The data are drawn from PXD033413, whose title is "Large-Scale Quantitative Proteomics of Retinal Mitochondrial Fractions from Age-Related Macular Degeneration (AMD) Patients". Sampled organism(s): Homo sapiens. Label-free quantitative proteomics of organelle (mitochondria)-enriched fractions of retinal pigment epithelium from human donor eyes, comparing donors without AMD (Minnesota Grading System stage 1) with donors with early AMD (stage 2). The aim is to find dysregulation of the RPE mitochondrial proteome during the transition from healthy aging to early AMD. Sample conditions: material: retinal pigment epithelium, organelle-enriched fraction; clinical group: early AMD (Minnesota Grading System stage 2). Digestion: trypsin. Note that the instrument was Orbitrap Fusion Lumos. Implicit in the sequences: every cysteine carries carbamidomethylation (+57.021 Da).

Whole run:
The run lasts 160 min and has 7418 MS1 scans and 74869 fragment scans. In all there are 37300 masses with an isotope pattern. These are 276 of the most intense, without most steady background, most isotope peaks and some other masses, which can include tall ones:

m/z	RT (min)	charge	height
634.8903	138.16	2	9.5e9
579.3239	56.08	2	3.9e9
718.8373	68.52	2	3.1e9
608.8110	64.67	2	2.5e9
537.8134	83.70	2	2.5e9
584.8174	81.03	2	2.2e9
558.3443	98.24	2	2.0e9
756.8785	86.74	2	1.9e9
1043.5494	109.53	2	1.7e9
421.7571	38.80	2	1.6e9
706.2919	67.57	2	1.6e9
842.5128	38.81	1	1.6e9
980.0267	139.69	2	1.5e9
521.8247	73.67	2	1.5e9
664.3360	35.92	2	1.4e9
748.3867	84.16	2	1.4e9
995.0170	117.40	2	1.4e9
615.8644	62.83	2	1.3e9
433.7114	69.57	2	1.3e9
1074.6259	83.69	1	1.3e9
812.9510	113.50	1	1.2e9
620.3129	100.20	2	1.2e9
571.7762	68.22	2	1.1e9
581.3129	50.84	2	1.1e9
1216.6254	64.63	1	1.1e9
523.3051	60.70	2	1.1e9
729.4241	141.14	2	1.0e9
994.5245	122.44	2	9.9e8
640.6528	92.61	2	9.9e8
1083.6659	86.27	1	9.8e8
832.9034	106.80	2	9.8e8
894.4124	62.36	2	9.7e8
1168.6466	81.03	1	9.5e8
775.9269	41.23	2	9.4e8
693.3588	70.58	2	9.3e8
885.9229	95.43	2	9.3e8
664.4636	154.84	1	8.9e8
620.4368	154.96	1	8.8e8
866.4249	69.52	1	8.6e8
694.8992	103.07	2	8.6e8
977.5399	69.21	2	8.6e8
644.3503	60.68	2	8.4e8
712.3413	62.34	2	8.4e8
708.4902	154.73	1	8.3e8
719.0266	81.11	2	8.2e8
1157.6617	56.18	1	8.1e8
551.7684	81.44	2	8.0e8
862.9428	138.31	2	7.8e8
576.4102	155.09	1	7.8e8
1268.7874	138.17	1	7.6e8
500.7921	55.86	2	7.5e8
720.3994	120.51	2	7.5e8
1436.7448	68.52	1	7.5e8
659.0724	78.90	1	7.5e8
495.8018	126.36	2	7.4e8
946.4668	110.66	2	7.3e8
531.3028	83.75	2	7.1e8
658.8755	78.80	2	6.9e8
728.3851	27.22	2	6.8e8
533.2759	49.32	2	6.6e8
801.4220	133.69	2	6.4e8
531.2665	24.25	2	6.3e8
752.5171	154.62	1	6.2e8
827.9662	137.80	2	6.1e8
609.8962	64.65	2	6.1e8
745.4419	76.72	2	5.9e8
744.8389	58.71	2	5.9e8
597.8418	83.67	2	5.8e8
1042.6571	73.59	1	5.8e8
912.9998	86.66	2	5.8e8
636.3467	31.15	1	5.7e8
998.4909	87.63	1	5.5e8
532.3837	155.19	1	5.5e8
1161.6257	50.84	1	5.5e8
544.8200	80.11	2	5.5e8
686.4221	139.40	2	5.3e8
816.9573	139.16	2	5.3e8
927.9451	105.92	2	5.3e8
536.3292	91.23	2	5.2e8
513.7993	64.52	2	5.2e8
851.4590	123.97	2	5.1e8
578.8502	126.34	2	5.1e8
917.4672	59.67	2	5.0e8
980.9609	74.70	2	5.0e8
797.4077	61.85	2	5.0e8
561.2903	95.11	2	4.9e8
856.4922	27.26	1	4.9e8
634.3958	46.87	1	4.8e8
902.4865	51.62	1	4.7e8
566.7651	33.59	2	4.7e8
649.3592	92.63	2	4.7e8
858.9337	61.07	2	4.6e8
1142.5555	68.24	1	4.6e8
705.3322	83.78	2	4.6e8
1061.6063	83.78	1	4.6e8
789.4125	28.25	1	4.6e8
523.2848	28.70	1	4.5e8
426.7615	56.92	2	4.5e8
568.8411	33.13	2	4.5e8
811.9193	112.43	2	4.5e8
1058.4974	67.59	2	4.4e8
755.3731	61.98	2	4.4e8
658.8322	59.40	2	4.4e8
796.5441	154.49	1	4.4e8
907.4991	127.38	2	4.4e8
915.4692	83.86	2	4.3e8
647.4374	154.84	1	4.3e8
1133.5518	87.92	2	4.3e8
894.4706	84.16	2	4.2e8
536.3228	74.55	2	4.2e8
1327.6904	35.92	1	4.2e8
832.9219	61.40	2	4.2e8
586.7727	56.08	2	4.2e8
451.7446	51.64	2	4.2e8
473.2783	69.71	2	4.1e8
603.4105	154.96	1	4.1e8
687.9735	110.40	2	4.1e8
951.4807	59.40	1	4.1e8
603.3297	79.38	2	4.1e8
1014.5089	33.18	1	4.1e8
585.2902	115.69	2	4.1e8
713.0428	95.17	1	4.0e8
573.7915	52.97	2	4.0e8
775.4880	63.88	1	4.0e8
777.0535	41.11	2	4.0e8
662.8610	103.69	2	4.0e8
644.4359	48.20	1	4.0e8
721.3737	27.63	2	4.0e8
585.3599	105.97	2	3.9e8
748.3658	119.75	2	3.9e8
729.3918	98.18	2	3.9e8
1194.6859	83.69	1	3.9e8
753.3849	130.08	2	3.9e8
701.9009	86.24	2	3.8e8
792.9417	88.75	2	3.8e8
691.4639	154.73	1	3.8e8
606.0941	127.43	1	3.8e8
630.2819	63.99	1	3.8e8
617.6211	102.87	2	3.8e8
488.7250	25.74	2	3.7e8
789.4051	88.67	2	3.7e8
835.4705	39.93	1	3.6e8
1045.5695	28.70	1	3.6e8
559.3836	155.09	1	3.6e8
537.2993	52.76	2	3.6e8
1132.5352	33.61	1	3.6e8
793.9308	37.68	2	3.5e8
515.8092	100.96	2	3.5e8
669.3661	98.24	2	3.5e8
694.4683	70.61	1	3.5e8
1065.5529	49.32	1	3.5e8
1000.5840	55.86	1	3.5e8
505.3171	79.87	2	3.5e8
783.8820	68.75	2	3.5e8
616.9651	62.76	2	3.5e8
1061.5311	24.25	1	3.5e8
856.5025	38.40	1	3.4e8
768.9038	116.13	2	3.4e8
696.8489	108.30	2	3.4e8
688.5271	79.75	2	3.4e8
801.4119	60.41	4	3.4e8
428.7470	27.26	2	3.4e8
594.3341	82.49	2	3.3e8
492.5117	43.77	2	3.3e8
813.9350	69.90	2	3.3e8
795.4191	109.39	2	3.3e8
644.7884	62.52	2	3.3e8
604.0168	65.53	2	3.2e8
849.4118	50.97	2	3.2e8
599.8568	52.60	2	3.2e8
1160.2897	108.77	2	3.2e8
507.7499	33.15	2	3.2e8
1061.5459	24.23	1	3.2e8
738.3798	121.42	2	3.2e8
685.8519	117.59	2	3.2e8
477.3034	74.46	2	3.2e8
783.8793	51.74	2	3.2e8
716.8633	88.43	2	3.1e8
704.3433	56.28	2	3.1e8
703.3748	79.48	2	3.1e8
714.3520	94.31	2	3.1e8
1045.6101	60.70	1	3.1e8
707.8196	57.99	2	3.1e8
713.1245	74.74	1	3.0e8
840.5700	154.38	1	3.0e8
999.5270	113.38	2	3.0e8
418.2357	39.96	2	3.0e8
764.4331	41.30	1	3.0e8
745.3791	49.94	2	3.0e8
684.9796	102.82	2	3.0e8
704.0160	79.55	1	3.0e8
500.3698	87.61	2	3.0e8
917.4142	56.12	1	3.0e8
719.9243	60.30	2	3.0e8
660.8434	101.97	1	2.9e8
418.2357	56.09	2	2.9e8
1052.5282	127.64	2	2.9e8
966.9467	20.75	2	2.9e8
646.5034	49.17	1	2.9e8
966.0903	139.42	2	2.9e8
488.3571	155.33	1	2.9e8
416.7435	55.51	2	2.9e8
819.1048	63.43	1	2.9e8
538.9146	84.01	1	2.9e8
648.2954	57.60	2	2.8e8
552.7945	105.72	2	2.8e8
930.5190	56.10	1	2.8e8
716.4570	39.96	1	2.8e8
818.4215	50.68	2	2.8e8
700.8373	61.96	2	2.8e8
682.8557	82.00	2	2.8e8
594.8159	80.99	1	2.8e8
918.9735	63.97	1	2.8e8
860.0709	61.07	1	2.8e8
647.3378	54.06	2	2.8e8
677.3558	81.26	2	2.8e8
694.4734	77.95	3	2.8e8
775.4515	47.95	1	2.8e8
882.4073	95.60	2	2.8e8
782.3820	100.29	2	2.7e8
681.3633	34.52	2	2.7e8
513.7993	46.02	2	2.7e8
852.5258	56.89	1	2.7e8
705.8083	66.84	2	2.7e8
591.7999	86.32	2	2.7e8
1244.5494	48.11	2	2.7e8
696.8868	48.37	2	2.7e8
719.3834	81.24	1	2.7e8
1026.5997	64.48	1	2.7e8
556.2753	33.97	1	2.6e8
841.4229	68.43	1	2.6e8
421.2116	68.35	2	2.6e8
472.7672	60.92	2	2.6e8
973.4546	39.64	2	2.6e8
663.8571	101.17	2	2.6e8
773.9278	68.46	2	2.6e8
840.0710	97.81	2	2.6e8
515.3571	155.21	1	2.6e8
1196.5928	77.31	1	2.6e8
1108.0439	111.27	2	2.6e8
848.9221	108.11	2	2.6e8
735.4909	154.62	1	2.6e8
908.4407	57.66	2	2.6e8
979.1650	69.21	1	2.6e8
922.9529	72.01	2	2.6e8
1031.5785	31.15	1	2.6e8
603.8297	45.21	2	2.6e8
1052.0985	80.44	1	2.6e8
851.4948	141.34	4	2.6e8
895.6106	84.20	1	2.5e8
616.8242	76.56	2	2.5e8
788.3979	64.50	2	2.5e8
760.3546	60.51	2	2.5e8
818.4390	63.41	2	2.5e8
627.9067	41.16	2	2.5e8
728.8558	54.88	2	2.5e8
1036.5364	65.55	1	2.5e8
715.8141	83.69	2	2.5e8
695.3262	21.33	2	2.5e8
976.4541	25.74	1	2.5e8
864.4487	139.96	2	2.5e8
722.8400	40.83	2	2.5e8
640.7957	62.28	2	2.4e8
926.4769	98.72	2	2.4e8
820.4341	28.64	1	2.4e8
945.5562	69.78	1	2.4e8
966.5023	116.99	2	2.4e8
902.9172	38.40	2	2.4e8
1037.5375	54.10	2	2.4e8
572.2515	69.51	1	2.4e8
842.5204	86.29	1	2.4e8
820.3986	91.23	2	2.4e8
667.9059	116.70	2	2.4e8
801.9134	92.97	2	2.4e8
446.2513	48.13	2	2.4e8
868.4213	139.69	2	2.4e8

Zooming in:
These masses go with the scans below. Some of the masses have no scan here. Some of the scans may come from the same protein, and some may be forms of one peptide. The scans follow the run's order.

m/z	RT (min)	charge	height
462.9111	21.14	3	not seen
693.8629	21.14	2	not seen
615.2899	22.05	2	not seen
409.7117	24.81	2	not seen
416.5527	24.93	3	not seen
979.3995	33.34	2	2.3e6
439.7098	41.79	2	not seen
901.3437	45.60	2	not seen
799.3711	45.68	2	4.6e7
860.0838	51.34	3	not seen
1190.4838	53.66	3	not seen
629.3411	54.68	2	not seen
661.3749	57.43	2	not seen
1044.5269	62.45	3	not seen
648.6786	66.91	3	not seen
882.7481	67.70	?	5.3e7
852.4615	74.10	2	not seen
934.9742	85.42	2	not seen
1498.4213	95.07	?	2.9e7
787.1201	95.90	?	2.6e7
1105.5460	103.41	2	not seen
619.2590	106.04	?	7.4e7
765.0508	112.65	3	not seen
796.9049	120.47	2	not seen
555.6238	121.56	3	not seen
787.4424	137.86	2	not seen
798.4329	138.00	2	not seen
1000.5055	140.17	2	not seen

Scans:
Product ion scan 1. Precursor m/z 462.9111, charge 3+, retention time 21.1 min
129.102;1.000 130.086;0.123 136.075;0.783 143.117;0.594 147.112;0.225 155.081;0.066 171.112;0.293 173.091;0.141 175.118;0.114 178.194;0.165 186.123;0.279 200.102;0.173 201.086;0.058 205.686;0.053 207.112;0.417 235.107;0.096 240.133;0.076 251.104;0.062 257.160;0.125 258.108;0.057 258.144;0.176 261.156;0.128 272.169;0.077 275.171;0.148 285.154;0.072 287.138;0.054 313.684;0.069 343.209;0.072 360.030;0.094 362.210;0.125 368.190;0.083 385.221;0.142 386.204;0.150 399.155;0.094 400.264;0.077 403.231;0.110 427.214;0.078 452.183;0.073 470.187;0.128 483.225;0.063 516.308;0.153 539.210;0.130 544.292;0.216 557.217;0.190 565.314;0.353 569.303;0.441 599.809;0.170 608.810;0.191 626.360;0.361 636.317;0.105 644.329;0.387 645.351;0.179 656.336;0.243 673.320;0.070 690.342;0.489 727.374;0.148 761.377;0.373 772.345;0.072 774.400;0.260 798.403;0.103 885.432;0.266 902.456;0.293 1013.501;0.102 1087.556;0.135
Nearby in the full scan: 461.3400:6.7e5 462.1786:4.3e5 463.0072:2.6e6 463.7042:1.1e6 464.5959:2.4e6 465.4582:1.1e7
Likeliest peptide: VAEGKQEEIQQK (prob. 99%)
Fragment ions: 129.102: y(1)-H2O+ | 143.117: a(2)+ | 644.329: y(11)++ | 902.456: y(7)+ | 171.112: b(2)+ | 885.432: y(7)-NH3+ | 774.400: y(6)+ | 147.112: y(1)+ | 544.292: y(9)++ | 608.810: y(10)++ | 645.351: y(5)+ | 258.144: y(2)-NH3+ | 599.809: y(10)-H2O++ | 516.308: y(4)+ | 386.204: y(3)-NH3+ | 275.171: y(2)+ | 385.221: y(3)-H2O+ | 1087.556: y(9)+ | 257.160: y(2)-H2O+ | 130.086: y(1)-NH3+ | 403.231: y(3)+ | 258.108: internal-AEG
Another precursor seems to contribute: GAAASPEPAR [z=2] - 175.118: y(1)+ | 200.102: b(3)+ | 343.209: y(3)+ | 569.303: y(5)+ | 656.336: y(6)+ | 727.374: y(7)+ | 798.403: y(8)+

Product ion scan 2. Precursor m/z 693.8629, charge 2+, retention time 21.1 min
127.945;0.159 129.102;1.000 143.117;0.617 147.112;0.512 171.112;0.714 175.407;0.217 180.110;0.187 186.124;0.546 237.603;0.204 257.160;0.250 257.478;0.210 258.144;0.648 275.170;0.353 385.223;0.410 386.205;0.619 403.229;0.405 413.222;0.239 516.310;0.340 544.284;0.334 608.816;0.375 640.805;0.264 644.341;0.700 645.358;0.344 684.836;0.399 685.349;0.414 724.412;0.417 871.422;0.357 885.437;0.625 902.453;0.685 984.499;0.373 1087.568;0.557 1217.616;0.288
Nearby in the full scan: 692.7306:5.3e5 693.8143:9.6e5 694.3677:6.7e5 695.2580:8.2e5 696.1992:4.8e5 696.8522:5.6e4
Same neutral mass as scan 1, at another charge and at about the same time. Shared peaks include that scan's y(3)+, y(4)+, y(5)+, y(7)+, y(9)+, y(9)++, y(10)++ and y(11)++.
Likeliest peptide: VAEGKQEEIQQK (prob. 99%)
Fragment ions: 129.102: y(1)-H2O+ | 171.112: b(2)+ | 644.341: y(11)++ | 902.453: y(7)+ | 258.144: y(2)-NH3+ | 885.437: y(7)-NH3+ | 386.205: y(3)-NH3+ | 143.117: a(2)+ | 1087.568: y(9)+ | 186.124: internal-GK | 147.112: y(1)+ | 685.349: precursor-NH3++ | 403.229: y(3)+ | 608.816: y(10)++ | 984.499: b(9)+ | 871.422: b(8)+ | 275.170: y(2)+ | 645.358: y(5)+ | 516.310: y(4)+ | 544.284: y(9)++ | 257.160: y(2)-H2O+

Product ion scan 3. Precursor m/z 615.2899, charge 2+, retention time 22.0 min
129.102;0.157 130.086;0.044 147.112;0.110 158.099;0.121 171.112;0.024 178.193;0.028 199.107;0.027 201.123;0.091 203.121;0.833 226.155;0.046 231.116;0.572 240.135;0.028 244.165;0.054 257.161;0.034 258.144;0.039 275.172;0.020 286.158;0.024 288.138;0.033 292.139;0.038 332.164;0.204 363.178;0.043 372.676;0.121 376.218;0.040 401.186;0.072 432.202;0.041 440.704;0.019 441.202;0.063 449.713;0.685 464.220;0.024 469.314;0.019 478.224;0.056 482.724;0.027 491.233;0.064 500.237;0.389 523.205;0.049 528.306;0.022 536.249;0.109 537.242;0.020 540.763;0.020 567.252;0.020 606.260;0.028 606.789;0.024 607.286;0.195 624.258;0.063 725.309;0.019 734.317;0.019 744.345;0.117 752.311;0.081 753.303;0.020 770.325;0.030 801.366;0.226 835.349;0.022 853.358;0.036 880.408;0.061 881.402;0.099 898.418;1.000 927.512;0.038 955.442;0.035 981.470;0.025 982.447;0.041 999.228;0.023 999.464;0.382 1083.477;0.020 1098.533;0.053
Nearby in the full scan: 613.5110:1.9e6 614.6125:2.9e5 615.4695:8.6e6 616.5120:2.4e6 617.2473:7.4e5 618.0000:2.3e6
Likeliest peptide: MVTPGHACTQK (prob. 99%)
Fragment ions: 898.418: y(8)+ | 203.121: a(2)+ | 449.713: y(8)++ | 231.116: b(2)+ | 500.237: y(9)++ | 999.464: y(9)+ | 801.366: y(7)+ | 332.164: b(3)+ | 607.286: y(5)+ | 129.102: y(1)-H2O+ | 372.676: y(6)++ | 744.345: y(6)+ | 147.112: y(1)+ | 536.249: y(4)+ | 201.123: internal-VT | 401.186: y(7)++ | 491.233: y(9)-H2O++ | 624.258: internal-PGHACT | 441.202: y(8)-NH3++ | 880.408: y(8)-H2O+ | 1098.533: y(10)+ | 523.205: internal-PGHAC | 130.086: y(1)-NH3+ | 363.178: internal-PGHA | 982.447: y(9)-NH3+ | 376.218: y(3)+ | 258.144: y(2)-NH3+ | 292.139: internal-PGH | 257.161: y(2)-H2O+ | 199.107: internal-TP | 171.112: internal-TP-CO | 1083.477: b(10)+ | 275.172: y(2)+ | 540.763: y(10)-H2O++ | 440.704: y(8)-H2O++

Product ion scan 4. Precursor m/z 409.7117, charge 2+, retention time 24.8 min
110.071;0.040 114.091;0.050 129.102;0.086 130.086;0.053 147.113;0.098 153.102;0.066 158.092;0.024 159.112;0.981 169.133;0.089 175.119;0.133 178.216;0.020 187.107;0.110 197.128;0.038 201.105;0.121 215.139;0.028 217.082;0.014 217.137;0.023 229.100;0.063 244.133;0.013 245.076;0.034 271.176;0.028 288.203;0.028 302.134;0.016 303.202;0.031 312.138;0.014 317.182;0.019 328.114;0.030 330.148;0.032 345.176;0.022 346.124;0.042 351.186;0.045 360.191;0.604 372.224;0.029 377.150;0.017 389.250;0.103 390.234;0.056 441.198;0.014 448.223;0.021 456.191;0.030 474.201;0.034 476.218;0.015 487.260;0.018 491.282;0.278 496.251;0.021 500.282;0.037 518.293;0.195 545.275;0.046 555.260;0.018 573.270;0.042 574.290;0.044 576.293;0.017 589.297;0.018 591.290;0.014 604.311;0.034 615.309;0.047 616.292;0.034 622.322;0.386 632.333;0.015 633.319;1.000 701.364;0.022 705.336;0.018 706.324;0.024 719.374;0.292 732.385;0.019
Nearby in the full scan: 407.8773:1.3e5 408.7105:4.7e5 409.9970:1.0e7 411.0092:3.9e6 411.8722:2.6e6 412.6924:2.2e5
Likeliest peptide: LMSPTGGR (prob. 90%)
Fragment ions: 175.119: y(1)+ | 574.290: y(6)+ | 158.092: y(1)-NH3+ | 217.137: a(2)+ | 487.260: y(5)+ | 705.336: y(7)+ | 244.133: y(5)++

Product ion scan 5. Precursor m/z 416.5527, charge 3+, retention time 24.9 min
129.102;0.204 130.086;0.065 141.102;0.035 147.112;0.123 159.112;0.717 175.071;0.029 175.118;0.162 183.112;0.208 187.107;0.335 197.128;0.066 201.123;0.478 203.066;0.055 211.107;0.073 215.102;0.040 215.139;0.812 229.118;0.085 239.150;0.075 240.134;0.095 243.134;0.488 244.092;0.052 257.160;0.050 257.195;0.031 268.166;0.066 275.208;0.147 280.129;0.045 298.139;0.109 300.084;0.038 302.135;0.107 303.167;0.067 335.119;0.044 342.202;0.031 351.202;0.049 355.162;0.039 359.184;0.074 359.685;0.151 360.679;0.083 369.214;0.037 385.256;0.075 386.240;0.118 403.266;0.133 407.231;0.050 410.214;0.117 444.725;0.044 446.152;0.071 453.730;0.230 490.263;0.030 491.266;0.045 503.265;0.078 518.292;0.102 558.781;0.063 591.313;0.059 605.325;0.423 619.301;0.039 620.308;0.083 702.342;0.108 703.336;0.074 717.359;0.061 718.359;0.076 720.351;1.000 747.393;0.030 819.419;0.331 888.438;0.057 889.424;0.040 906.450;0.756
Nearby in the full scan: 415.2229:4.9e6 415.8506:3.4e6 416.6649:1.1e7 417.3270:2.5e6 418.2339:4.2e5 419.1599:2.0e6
Likeliest peptide: LEVSVDSDQKK (prob. 99%)
Fragment ions: 720.351: y(6)+ | 215.139: a(2)+ | 906.450: y(8)+ | 159.112: internal-VS-CO | 243.134: b(2)+ | 201.123: internal-EV-CO | 605.325: y(5)+ | 187.107: internal-VS | 819.419: y(7)+ | 453.730: y(8)++ | 129.102: y(1)-H2O+ | 275.208: y(2)+ | 403.266: y(3)+ | 147.112: y(1)+ | 386.240: y(3)-NH3+ | 410.214: y(7)++ | 702.342: y(6)-H2O+ | 302.135: internal-SVD | 518.292: y(4)+ | 229.118: internal-EV | 360.679: y(6)++ | 503.265: y(9)++ | 385.256: y(3)-H2O+ | 211.107: internal-EV-H2O | 446.152: internal-DSDQ | 303.167: y(5)++ | 130.086: y(1)-NH3+ | 558.781: y(10)-H2O++ | 888.438: y(8)-H2O+ | 203.066: internal-DS | 244.092: internal-DQ | 257.160: internal-QK | 444.725: y(8)-H2O++ | 889.424: y(8)-NH3+ | 215.102: internal-VD | 342.202: b(3)+ | 257.195: y(2)-H2O+ | 175.071: internal-DS-CO

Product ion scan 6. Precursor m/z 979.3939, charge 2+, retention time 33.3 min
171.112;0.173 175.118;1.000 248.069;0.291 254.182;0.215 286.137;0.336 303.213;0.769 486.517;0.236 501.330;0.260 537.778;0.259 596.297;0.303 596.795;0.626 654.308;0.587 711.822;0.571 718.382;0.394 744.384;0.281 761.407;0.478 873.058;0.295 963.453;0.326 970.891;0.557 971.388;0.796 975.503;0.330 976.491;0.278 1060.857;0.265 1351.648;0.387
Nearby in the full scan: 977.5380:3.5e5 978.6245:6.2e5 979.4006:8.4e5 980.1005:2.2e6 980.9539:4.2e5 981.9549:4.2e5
Likeliest peptide: CSSSDDDTDVDMEGLRR (prob. 90%)
Fragment ions: 175.118: y(1)+ | 971.388: precursor-NH3++ isotope | 970.891: precursor-NH3++ | 761.407: y(6)+ | 975.503: y(8)+ | 596.297: y(10)++ | 248.069: b(2)+ | 744.384: y(6)-NH3+ | 501.330: y(4)+

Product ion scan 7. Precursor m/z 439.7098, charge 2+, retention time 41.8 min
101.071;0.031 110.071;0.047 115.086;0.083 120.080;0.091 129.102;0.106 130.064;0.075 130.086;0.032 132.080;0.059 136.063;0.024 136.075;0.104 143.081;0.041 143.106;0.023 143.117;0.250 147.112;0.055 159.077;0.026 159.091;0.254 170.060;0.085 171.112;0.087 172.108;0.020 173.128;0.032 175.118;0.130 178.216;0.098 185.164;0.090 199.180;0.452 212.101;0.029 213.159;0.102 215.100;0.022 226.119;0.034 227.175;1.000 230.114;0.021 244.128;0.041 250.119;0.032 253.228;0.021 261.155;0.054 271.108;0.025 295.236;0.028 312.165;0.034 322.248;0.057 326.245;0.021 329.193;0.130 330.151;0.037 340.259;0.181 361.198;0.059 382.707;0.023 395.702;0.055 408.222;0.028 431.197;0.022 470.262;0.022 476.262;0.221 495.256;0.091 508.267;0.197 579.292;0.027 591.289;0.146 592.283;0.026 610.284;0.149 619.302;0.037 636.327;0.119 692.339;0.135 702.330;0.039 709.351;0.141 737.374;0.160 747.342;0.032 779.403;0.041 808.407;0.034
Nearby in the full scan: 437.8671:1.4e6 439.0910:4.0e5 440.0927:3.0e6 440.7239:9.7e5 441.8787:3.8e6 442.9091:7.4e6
Likeliest peptide: WTDFPGR (prob. 99%)
Fragment ions: 159.091: imm(W) | 476.262: y(4)+ | 591.289: y(5)+ | 692.339: y(6)+ | 175.118: y(1)+ | 329.193: y(3)+ | 120.080: imm(F) | 312.165: y(3)-NH3+ | 431.197: precursor-NH3++
Another precursor seems to contribute: AATQFWR [z=2] - 143.081: b(2)+ | 244.128: b(3)+ | 361.198: y(2)+ | 508.267: y(3)+ | 636.327: y(4)+ | 737.374: y(5)+ | 808.407: y(6)+

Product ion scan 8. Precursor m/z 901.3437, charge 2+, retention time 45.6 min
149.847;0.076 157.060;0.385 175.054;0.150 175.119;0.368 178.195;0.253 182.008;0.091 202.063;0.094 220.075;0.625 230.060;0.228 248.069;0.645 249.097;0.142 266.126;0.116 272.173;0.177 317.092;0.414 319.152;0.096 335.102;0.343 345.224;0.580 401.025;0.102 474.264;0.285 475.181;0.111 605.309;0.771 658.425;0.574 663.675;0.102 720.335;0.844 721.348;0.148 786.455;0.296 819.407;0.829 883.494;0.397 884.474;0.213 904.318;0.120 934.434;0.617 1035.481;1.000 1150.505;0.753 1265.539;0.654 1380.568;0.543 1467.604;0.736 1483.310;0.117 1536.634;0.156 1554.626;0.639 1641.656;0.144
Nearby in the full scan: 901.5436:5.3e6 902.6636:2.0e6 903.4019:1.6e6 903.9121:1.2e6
Compared with scan 6, the neutral mass is about 156.10 Da lighter. Shared peaks include that scan's b(2)+ and y(1)+. Moved by the same mass: that scan's y(4)+ to 345.224 (y(3)+ here), y(6)+ to 605.309 (y(5)+ here), y(8)+ to 819.407 (y(7)+ here).
Likeliest peptide: CSSSDDDTDVDMEGLR (prob. 99%)
Fragment ions: 1035.481: y(9)+ | 720.335: y(6)+ | 819.407: y(7)+ | 605.309: y(5)+ | 1150.505: y(10)+ | 1467.604: y(13)+ | 1265.539: y(11)+ | 248.069: b(2)+ | 1554.626: y(14)+ | 220.075: a(2)+ | 934.434: y(8)+ | 345.224: y(3)+ | 1380.568: y(12)+ | 317.092: b(3)-H2O+ | 175.119: y(1)+ | 335.102: b(3)+ | 474.264: y(4)+ | 230.060: b(2)-H2O+ | 1536.634: y(14)-H2O+ | 1641.656: y(15)+

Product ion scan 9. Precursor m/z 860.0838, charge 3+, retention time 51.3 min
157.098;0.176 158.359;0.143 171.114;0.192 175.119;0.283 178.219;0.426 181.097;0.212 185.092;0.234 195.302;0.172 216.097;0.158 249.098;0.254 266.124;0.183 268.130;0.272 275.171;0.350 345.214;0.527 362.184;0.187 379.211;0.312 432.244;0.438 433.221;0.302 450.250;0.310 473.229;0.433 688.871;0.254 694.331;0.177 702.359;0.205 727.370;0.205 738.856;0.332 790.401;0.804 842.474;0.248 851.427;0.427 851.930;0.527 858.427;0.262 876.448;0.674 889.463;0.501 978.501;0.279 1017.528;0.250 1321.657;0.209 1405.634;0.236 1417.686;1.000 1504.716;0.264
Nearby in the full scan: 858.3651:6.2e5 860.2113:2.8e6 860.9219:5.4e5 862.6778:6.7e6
Likeliest peptide: QHLAPPTMPTSPSSEQVGEATSPTK (prob. 90%)
Fragment ions: 1417.686: y(14)+ | 790.401: y(8)+ | 876.448: b(8)+ | 345.214: y(3)+ | 889.463: y(9)+ | 432.244: y(4)+ | 379.211: b(3)+ | 450.250: b(4)+ | 433.221: b(4)-NH3+ | 1504.716: y(15)+ | 858.427: b(8)-H2O+ | 249.098: b(2)-NH3+ | 1017.528: y(10)+ | 185.092: internal-SP | 362.184: b(3)-NH3+ | 266.124: b(2)+ | 157.098: internal-VG

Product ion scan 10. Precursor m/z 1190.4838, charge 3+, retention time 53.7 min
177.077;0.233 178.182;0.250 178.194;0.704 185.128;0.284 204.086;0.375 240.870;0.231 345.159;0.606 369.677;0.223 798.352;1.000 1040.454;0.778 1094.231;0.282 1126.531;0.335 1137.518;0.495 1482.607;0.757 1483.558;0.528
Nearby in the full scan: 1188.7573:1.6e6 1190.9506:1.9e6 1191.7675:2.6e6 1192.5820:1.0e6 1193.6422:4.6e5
Likeliest peptide: AICTCPSGYTGPACSQDVDECSLGANPCEHAGK (prob. 60%) / none of these (prob. 40%)
Fragment ions: 798.352: y(7)+ | 1040.454: y(10)+ | 1482.607: y(28)++ | 345.159: b(3)+ | 185.128: b(2)+

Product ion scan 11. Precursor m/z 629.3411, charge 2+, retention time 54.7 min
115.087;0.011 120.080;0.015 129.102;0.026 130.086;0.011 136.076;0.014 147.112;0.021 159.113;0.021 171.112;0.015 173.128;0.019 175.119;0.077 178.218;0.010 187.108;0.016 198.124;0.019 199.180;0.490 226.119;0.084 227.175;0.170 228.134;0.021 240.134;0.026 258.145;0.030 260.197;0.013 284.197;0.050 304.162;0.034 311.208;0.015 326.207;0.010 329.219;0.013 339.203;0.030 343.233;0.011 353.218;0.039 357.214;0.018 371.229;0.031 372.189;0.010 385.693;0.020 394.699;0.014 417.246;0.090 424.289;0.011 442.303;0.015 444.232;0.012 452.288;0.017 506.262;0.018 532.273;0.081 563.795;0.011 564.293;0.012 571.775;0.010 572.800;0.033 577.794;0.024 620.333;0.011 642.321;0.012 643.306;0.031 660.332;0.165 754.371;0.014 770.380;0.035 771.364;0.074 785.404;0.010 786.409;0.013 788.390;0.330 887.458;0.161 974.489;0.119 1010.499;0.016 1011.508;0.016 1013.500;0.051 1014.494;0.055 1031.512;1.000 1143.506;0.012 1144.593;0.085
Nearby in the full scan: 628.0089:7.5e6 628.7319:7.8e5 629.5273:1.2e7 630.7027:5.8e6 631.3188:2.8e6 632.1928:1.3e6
Likeliest peptide: LLGSVQQDLER (prob. 99%)
Fragment ions: 1031.512: y(9)+ | 199.180: a(2)+ | 788.390: y(6)+ | 227.175: b(2)+ | 660.332: y(5)+ | 887.458: y(7)+ | 974.489: y(8)+ | 417.246: y(3)+ | 1144.593: y(10)+ | 532.273: y(4)+ | 175.119: y(1)+ | 771.364: y(6)-NH3+ | 1014.494: y(9)-NH3+ | 1013.500: y(9)-H2O+ | 284.197: b(3)+ | 353.218: b(4)-H2O+ | 770.380: y(6)-H2O+ | 304.162: y(2)+ | 572.800: y(10)++ | 371.229: b(4)+ | 643.306: y(5)-NH3+ | 258.145: internal-LGS | 240.134: internal-LGS-H2O | 228.134: internal-VQ | 159.113: internal-SV-CO | 385.693: y(6)-H2O++ | 357.214: internal-LGSV | 452.288: b(5)-H2O+ | 187.108: internal-SV | 171.112: internal-LG | 394.699: y(6)++ | 564.293: y(10)-NH3++ | 642.321: y(5)-H2O+ | 444.232: y(7)++ | 343.233: a(4)+ | 620.333: precursor-H2O++ | 563.795: y(10)-H2O++ | 372.189: internal-GSVQ

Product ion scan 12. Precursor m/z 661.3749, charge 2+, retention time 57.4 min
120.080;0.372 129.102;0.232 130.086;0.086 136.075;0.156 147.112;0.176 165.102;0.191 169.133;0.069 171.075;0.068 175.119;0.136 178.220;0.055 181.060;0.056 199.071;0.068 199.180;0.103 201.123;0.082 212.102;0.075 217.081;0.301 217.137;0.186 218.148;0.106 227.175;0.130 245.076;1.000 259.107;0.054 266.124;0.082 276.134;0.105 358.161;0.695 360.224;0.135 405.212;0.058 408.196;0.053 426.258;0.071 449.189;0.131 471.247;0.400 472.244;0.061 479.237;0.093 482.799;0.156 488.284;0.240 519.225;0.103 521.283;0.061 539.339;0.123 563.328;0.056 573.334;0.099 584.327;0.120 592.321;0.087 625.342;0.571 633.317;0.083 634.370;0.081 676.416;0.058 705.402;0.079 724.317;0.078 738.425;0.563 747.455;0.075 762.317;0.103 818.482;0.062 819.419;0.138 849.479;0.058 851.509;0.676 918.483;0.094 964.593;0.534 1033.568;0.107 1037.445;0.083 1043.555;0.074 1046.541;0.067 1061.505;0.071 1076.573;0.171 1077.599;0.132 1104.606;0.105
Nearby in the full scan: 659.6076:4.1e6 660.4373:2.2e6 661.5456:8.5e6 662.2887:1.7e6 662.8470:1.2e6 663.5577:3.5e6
Likeliest peptide: DEILLLHQAAAK (prob. 99%)
Fragment ions: 245.076: b(2)+ | 358.161: b(3)+ | 851.509: y(8)+ | 625.342: y(6)+ | 738.425: y(7)+ | 964.593: y(9)+ | 471.247: b(4)+ | 217.081: a(2)+ | 488.284: y(5)+ | 129.102: y(1)-H2O+ | 147.112: y(1)+ | 482.799: y(9)++ | 360.224: y(4)+ | 227.175: internal-IL | 539.339: y(10)++ | 584.327: b(5)+ | 1033.568: b(9)+ | 218.148: y(2)+ | 1104.606: b(10)+ | 199.180: internal-IL-CO | 130.086: y(1)-NH3+ | 201.123: y(2)-NH3+ | 266.124: internal-HQ | 426.258: y(8)++ | 408.196: internal-HQAA

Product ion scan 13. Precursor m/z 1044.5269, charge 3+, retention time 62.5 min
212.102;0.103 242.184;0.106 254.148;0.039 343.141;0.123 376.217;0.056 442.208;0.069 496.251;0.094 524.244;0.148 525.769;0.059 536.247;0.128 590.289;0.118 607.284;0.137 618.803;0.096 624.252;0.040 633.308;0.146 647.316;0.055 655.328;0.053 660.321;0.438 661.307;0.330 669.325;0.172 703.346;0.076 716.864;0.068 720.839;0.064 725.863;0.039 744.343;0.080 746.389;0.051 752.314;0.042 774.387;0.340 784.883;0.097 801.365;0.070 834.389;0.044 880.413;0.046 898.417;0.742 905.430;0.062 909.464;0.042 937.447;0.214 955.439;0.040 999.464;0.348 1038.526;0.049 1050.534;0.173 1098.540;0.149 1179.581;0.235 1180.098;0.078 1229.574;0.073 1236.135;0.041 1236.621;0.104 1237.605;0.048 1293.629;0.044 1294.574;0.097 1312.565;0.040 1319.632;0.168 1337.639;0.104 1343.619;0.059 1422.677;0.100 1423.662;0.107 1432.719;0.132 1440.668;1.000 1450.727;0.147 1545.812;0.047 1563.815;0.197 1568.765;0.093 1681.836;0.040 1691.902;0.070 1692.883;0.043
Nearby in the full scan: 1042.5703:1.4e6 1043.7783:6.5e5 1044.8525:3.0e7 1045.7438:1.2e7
Against scan 3, the neutral mass is about 1901.99 Da heavier. Recurring here: scan 3's y(3)+, y(4)+, y(5)+, y(6)+, y(7)+, y(8)+, y(9)+ and y(10)+.
Likeliest peptide: ALSDHHIYLEGTLLKPNMVTPGHACTQK (prob. 99%)
Fragment ions: 1440.668: y(13)+ | 898.417: y(8)+ | 660.321: b(12)-H2O++ | 999.464: y(9)+ | 774.387: b(7)+ | 661.307: b(6)+ | 1179.581: b(10)+ | 937.447: b(8)+ | 1563.815: b(14)+ | 1050.534: b(9)+ | 669.325: b(12)++ | 1319.632: b(12)-H2O+ | 1098.540: y(10)+ | 524.244: b(5)+ | 1450.727: b(13)+ | 633.308: a(6)+ | 607.284: y(5)+ | 1432.719: b(13)-H2O+ | 536.247: y(4)+ | 343.141: internal-PNM | 590.289: b(10)++ | 242.184: internal-LK | 1337.639: b(12)+ | 212.102: internal-PN | 784.883: y(14)++ | 618.803: b(11)++ | 496.251: a(5)+ | 1568.765: y(14)+ | 744.343: y(6)+ | 1229.574: y(11)+ | 801.365: y(7)+ | 1691.902: b(15)+ | 442.208: internal-PNMV | 716.864: b(13)-H2O++ | 720.839: y(13)++ | 1343.619: y(12)+ | 525.769: b(9)++ | 376.217: y(3)+ | 746.389: a(7)+ | 1038.526: precursor-H2O+++ | 1545.812: b(14)-H2O+ | 880.413: y(8)-H2O+ | 1236.135: y(22)++ | 1681.836: y(15)+ | 624.252: internal-PGHACT | 254.148: b(3)-H2O+ | 725.863: b(13)++

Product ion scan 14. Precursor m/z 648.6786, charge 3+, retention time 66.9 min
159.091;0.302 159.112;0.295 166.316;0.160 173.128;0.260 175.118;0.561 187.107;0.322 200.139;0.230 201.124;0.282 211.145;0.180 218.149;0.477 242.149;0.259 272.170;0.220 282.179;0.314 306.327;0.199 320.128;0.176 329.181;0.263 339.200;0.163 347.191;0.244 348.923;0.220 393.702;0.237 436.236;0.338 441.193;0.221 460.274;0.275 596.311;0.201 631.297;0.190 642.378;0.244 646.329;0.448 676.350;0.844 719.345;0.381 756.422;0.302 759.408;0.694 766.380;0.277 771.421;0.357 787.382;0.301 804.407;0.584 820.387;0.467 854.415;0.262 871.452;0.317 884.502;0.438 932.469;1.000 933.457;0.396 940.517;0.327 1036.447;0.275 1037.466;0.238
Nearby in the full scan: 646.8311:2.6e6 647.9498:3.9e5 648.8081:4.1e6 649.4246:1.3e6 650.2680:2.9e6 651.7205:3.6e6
Likeliest peptide: VSLLKDDLQGAQSEIEAK (prob. 99%)
Fragment ions: 932.469: y(9)+ | 676.350: y(6)+ | 804.407: y(7)+ | 218.149: y(2)+ | 884.502: b(8)+ | 771.421: b(7)+ | 187.107: b(2)+ | 282.179: b(3)-H2O+ | 787.382: y(7)-NH3+ | 159.112: a(2)+ | 201.124: y(2)-NH3+ | 766.380: y(14)++ | 460.274: y(4)+ | 329.181: y(3)-H2O+ | 242.149: internal-LQ | 347.191: y(3)+ | 393.702: y(7)-H2O++ | 200.139: y(2)-H2O+

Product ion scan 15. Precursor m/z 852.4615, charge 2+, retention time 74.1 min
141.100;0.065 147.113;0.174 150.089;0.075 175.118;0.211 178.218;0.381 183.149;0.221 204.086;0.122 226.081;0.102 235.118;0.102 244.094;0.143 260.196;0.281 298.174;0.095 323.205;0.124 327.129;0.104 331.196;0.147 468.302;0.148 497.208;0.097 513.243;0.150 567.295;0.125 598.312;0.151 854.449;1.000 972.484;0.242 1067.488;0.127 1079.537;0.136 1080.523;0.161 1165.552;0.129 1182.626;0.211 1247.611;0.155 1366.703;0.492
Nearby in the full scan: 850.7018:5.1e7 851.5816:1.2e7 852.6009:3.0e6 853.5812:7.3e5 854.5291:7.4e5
Likeliest peptide: unknown

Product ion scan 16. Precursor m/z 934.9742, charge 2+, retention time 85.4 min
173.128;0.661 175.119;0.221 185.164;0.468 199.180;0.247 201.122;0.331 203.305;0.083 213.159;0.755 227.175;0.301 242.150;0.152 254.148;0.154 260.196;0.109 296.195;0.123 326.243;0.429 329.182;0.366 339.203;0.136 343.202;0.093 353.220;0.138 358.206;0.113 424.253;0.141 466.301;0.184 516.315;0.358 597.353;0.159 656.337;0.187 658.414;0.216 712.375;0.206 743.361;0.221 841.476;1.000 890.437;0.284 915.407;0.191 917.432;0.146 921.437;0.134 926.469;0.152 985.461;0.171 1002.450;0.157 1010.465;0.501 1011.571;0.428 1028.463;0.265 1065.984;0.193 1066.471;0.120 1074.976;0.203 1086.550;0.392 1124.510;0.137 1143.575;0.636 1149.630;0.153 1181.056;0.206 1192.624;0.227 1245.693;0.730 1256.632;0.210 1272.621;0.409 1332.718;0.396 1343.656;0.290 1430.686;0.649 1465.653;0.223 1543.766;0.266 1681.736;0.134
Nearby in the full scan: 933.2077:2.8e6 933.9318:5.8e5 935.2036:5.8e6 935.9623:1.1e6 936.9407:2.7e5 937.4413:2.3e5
Likeliest peptide: GTSYQSPHGIPIDLLDR (prob. 90%)
Fragment ions: 841.476: y(7)+ | 1245.693: y(11)+ | 1010.465: b(10)-H2O+ | 1011.571: y(9)+ | 1332.718: y(12)+ | 516.315: y(4)+ | 1028.463: b(10)+ | 175.119: y(1)+ | 915.407: b(9)+ | 926.469: precursor-NH3++
Another precursor seems to contribute: VIIISAEGPVFSSGHDLK [z=2] - 213.159: b(2)+ | 260.196: y(2)+ | 326.243: b(3)+ | 656.337: y(6)+ | 890.437: y(8)+ | 1086.550: y(10)+ | 1143.575: y(11)+ | 1272.621: y(12)+ | 1343.656: y(13)+ | 1430.686: y(14)+ | 1543.766: y(15)+

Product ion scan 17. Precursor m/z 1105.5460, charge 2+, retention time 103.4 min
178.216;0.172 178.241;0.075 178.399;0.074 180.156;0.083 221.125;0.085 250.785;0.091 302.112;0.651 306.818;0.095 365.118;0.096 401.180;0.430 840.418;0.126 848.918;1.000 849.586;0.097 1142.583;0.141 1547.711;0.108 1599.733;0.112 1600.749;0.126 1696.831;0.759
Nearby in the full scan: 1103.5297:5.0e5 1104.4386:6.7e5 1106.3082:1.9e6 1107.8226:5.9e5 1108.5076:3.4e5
Likeliest peptide: DWVIPPISCPENEKGPFPK (prob. 60%) / none of these (prob. 40%)
Fragment ions: 848.918: y(15)++ | 1696.831: y(15)+ | 302.112: b(2)+ | 401.180: b(3)+ | 1142.583: y(10)+

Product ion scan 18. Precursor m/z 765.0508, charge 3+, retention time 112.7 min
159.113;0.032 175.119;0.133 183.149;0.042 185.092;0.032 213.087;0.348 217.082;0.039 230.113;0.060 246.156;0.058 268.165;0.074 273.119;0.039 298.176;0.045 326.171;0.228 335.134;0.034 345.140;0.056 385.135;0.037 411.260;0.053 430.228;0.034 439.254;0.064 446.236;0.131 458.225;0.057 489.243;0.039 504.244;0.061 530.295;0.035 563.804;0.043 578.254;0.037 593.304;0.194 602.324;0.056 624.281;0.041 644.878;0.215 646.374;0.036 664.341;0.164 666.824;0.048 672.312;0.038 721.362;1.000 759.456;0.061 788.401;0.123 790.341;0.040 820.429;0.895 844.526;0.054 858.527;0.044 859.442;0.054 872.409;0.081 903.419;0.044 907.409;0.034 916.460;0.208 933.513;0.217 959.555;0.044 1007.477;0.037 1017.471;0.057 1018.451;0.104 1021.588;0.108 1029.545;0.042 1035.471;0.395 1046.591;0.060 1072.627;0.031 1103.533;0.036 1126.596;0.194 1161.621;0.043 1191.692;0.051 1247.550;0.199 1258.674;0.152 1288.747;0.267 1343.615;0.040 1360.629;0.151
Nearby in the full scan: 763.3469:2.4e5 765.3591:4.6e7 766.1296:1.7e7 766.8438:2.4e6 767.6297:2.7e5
Likeliest peptide: GATDIDKNGYPDLIVGAFGVDR (prob. 99%)
Fragment ions: 721.362: y(7)+ | 820.429: y(8)+ | 1035.471: b(10)+ | 213.087: internal-PD | 326.171: internal-PDL | 933.513: y(9)+ | 1247.550: b(12)+ | 593.304: y(5)+ | 664.341: y(6)+ | 1258.674: y(12)+ | 1360.629: b(13)+ | 175.119: y(1)+ | 446.236: y(4)+ | 1018.451: b(10)-NH3+ | 872.409: b(9)+ | 439.254: internal-PDLI | 1046.591: y(10)+ | 230.113: b(3)+ | 458.225: b(5)+ | 1017.471: b(10)-H2O+ | 345.140: b(4)+ | 1161.621: y(11)+ | 624.281: b(12)++ | 1343.615: b(13)-NH3+ | 273.119: y(2)-NH3+ | 217.082: internal-TD | 672.312: b(13)-NH3++ | 1007.477: a(10)+ | 335.134: internal-NGY | 430.228: a(5)+ | 185.092: internal-PD-CO
Another precursor seems to contribute: KIPGIYVLSLEIGK [z=2] - 646.374: y(6)+ | 759.456: y(7)+ | 858.527: y(8)+ | 1021.588: y(9)+ | 1191.692: y(11)+ | 1288.747: y(12)+

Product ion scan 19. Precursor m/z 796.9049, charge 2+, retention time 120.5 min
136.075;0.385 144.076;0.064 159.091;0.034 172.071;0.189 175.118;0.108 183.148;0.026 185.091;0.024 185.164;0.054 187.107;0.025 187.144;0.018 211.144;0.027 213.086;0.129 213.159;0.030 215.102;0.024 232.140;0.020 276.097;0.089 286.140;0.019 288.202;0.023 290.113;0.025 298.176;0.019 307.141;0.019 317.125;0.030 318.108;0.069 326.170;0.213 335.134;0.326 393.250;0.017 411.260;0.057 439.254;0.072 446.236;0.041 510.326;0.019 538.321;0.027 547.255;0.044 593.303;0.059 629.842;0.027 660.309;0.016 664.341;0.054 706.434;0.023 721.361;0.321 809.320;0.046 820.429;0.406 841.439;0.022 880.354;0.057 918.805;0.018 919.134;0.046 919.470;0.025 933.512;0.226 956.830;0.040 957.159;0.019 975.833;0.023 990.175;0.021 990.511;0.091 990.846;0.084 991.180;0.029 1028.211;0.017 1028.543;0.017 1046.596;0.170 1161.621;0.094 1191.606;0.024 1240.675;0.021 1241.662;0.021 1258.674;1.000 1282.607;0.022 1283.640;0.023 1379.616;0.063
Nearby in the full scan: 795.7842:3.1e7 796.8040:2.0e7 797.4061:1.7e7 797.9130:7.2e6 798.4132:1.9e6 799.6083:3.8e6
Compared with scan 18, the neutral mass is about 700.34 Da lighter. Recurring here: that scan's y(5)+, y(6)+, y(7)+, y(8)+, y(9)+, y(10)+, y(11)+ and y(12)+. Shifted by that mass: that scan's b(9)+ to 172.071 (b(2)+ here), b(10)+ to 335.134 (b(3)+ here).
Likeliest peptide: NGYPDLIVGAFGVDR (prob. 99%)
Fragment ions: 1258.674: y(12)+ | 820.429: y(8)+ | 136.075: imm(Y) | 335.134: b(3)+ | 721.361: y(7)+ | 933.512: y(9)+ | 326.170: internal-PDL | 172.071: b(2)+ | 1046.596: y(10)+ | 213.086: internal-PD | 175.118: y(1)+ | 1161.621: y(11)+ | 439.254: internal-PDLI | 318.108: b(3)-NH3+ | 144.076: a(2)+ | 593.303: y(5)+ | 185.164: internal-IV-CO | 664.341: y(6)+ | 446.236: y(4)+ | 213.159: internal-IV | 317.125: b(3)-H2O+ | 538.321: internal-PDLIV | 629.842: y(12)++ | 187.107: internal-VD-CO | 185.091: internal-PD-CO | 215.102: internal-VD | 1240.675: y(12)-H2O+ | 307.141: a(3)+

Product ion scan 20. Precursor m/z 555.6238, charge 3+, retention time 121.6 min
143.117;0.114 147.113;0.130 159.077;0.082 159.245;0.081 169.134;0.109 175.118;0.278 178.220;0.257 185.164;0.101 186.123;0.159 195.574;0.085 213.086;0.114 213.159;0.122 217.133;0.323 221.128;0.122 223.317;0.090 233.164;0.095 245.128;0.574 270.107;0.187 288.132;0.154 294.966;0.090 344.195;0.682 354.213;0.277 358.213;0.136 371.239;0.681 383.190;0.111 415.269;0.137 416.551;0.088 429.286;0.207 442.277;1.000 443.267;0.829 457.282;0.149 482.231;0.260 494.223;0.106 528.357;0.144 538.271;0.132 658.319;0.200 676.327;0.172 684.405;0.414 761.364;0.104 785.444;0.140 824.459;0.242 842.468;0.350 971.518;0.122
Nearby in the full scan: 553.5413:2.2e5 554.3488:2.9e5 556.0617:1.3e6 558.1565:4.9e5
Likeliest peptide: QEGLTFFGTELAPVR (prob. 99%)
Fragment ions: 442.277: y(4)+ | 371.239: y(3)+ | 684.405: y(6)+ | 842.468: y(8)+ | 175.118: y(1)+ | 354.213: y(3)-NH3+ | 824.459: y(8)-H2O+ | 658.319: b(6)-H2O+ | 676.327: b(6)+ | 186.123: y(3)++ | 785.444: y(7)+ | 971.518: y(9)-H2O+ | 159.077: internal-GT

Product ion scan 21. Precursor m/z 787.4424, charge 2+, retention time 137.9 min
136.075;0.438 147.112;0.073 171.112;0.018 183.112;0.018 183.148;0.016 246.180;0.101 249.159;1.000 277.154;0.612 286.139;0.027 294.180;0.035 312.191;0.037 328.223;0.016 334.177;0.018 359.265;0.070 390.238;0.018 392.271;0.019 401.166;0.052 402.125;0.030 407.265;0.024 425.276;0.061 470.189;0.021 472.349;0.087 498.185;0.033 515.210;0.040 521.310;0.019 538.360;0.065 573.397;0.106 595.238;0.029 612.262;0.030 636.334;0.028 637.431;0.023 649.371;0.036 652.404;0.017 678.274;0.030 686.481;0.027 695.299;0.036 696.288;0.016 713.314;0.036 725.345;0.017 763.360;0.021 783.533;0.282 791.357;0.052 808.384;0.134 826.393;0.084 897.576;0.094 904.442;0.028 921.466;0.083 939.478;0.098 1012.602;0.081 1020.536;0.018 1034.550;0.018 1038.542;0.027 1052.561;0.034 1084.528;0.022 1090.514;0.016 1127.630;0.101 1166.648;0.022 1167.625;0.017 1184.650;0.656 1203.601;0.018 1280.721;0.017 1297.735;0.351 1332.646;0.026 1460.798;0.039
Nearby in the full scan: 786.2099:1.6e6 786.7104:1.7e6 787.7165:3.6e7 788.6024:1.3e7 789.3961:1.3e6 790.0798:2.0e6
Likeliest peptide: IYIGDDNPLTLIVK (prob. 99%)
Fragment ions: 249.159: a(2)+ | 1184.650: y(11)+ | 277.154: b(2)+ | 136.075: imm(Y) | 1297.735: y(12)+ | 783.533: y(7)+ | 573.397: y(5)+ | 1127.630: y(10)+ | 246.180: y(2)+ | 897.576: y(8)+ | 472.349: y(4)+ | 1012.602: y(9)+ | 147.112: y(1)+ | 359.265: y(3)+ | 538.360: internal-PLTLI | 425.276: internal-PLTL | 791.357: b(7)+ | 401.166: internal-IGDD | 1460.798: y(13)+ | 312.191: internal-PLT | 649.371: y(12)++ | 294.180: internal-PLT-H2O | 402.125: internal-GDDN | 286.139: internal-IGD | 686.481: y(6)+ | 637.431: internal-PLTLIV | 1084.528: b(10)-H2O+ | 1166.648: y(11)-H2O+ | 763.360: a(7)+ | 392.271: y(7)++ | 171.112: internal-IG | 390.238: b(3)+ | 334.177: internal-YIG | 1167.625: y(11)-NH3+ | 328.223: internal-LTL

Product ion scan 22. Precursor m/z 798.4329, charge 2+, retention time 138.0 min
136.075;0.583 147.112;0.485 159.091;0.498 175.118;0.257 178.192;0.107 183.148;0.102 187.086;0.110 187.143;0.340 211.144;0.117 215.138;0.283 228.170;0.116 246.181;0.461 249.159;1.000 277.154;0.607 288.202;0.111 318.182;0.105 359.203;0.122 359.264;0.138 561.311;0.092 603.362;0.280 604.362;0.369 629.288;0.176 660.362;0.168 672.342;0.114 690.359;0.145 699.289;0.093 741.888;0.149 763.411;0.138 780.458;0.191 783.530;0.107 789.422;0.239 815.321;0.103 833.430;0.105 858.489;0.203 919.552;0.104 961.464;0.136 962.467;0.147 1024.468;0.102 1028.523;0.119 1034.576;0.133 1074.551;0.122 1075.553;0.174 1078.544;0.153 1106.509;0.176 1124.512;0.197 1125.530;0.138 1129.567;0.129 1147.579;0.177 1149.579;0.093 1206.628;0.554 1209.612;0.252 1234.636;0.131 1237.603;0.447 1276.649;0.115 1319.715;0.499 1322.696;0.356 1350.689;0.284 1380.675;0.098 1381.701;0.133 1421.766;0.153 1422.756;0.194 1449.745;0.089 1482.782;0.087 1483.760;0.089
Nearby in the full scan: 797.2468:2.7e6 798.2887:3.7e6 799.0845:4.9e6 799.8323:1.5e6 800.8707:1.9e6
Compared with scan 21, the neutral mass is about 21.98 Da heavier. Recurring here: scan 21's b(2)+, y(1)+, y(2)+, y(3)+ and y(7)+. Shifted by that mass, divided by the ion's charge: scan 21's y(9)+ to 1034.576, y(11)+ to 1206.628, y(12)+ to 1319.715, y(12)++ to 660.362, y(13)+ to 1482.782.
Likeliest peptide: IYIGDDNPLTLIVK, carrying a sodium ion in place of a proton (+21.982 Da) at an undetermined site (prob. 90%)
Fragment ions: 249.159: a(2)+ | 277.154: b(2)+ | 136.075: imm(Y) | 1206.628: y(11)+ | 1319.715: y(12)+ | 147.112: y(1)+ | 246.181: y(2)+ | 1237.603: b(11)+ | 1322.696: a(12)+ | 187.143: internal-LT-CO | 1350.689: b(12)+ | 215.138: internal-LT | 1209.612: a(11)+ | 789.422: precursor-H2O++ | 1124.512: b(10)+ | 1106.509: b(10)-H2O+ | 660.362: y(12)++ | 1421.766: a(13)+ | 741.888: y(13)++ | 359.264: y(3)+ | 1034.576: y(9)+ | 211.144: internal-PL | 228.170: y(2)-H2O+ | 783.530: y(7)+ | 183.148: internal-PL-CO | 699.289: b(6)+ | 1449.745: b(13)+ | 1482.782: y(13)+

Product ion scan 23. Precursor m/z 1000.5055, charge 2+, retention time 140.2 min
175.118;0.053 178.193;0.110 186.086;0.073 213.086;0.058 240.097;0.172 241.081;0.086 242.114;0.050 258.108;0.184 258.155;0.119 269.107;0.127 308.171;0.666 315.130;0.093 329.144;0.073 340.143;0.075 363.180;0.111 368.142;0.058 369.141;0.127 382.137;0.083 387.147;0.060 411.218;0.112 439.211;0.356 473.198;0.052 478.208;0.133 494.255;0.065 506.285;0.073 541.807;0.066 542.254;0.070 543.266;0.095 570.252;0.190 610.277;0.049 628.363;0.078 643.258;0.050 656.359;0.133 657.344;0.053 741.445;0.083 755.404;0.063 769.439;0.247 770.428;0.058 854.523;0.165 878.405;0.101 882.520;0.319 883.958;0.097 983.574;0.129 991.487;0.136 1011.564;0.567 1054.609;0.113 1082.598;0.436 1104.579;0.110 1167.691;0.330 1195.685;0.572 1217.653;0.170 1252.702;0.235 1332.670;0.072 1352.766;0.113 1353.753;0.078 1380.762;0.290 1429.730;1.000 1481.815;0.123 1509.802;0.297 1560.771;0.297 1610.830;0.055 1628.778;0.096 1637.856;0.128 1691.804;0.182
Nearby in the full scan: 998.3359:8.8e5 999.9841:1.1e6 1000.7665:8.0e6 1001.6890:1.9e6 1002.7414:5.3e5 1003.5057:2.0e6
Likeliest peptide: RTPMGLLLEALGQEQEAGS (prob. 99%)
Fragment ions: 1195.685: b(11)+ | 1011.564: b(9)+ | 1082.598: b(10)+ | 1167.691: a(11)+ | 882.520: b(8)+ | 1509.802: b(14)+ | 1380.762: b(13)+ | 769.439: b(7)+ | 1252.702: b(12)+ | 258.108: internal-EAG | 240.097: internal-EAG-H2O | 854.523: a(8)+ | 656.359: b(6)+ | 1637.856: b(15)+ | 369.141: internal-EQE-H2O | 1481.815: a(14)+ | 258.155: b(2)+ | 1352.766: a(13)+ | 1054.609: a(10)+ | 883.958: b(16)++ | 1628.778: y(16)-NH3+ | 543.266: b(5)+ | 315.130: internal-GQE | 741.445: a(7)+ | 329.144: internal-QEA | 506.285: b(9)++ | 541.807: b(10)++ | 755.404: b(14)++ | 387.147: internal-EQE | 473.198: y(5)-H2O+
Another precursor seems to contribute: VAHMMPDILLALTDDMGR [z=2] - 175.118: y(1)+ | 308.171: b(3)+ | 363.180: y(3)+ | 439.211: b(4)+ | 478.208: y(4)+ | 570.252: b(5)+ | 878.405: y(8)+ | 991.487: y(9)+ | 1217.653: y(11)+ | 1332.670: y(12)+ | 1429.730: y(13)+ | 1560.771: y(14)+ | 1691.804: y(15)+

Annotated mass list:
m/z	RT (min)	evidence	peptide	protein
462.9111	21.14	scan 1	VAEGKQEEIQQK	SLMAP
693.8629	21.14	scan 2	VAEGKQEEIQQK	SLMAP
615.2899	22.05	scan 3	MVTPGHACTQK	ALDOA
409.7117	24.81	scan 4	LMSPTGGR	SEC24B (or a close relative)
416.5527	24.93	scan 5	LEVSVDSDQKK	ITGAV
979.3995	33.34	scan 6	CSSSDDDTDVDMEGLRR	PBXIP1
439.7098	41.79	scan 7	WTDFPGR	TIMM29
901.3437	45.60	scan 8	CSSSDDDTDVDMEGLR	PBXIP1
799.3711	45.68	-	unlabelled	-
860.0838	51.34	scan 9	QHLAPPTMPTSPSSEQVGEATSPTK	KCNQ4
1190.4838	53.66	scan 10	AICTCPSGYTGPACSQDVDECSLGANPCEHAGK (uncertain)	NOTCH1, if the peptide is right
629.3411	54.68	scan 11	LLGSVQQDLER	PBXIP1
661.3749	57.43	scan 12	DEILLLHQAAAK	SLMAP
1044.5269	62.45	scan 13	ALSDHHIYLEGTLLKPNMVTPGHACTQK	ALDOA
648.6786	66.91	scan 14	VSLLKDDLQGAQSEIEAK	SLMAP
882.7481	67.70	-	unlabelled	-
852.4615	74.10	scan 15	unlabelled	-
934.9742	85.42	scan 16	GTSYQSPHGIPIDLLDR	RUVBL2
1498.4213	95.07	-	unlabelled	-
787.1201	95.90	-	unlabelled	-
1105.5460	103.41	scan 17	DWVIPPISCPENEKGPFPK (uncertain)	CDH1, if the peptide is right
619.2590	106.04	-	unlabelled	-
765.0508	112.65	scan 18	GATDIDKNGYPDLIVGAFGVDR	ITGAV
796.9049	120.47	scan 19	NGYPDLIVGAFGVDR	ITGAV
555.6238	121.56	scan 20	QEGLTFFGTELAPVR	PBXIP1
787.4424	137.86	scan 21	IYIGDDNPLTLIVK	ITGAV
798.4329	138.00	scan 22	IYIGDDNPLTLIVK, carrying a sodium ion in place of a proton (+21.982 Da) at an undetermined site	ITGAV
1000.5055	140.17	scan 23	RTPMGLLLEALGQEQEAGS	PRAF2

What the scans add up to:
- Scans 1, 2, 12 and 14: 3 peptides of Sarcolemmal membrane-associated protein (SLMAP, Q14BN4). These scans cover residues 323-334, 479-496 and 582-593 of its 828 residues.
- Scans 3 and 13: 2 peptides of Fructose-bisphosphate aldolase A (ALDOA, P04075). These scans cover residues 216-243 of its 364 residues.
- Scans 5, 18, 19, 21 and 22: 4 peptides of Integrin alpha-V (ITGAV, P06756). These scans cover residues 440-461 and 636-660 of its 1048 residues.
- Scans 6, 8, 11 and 20: 4 peptides of Pre-B-cell leukemia transcription factor-interacting protein 1 (PBXIP1, Q96AQ6). These scans cover residues 145-161, 404-414 and 597-611 of its 731 residues.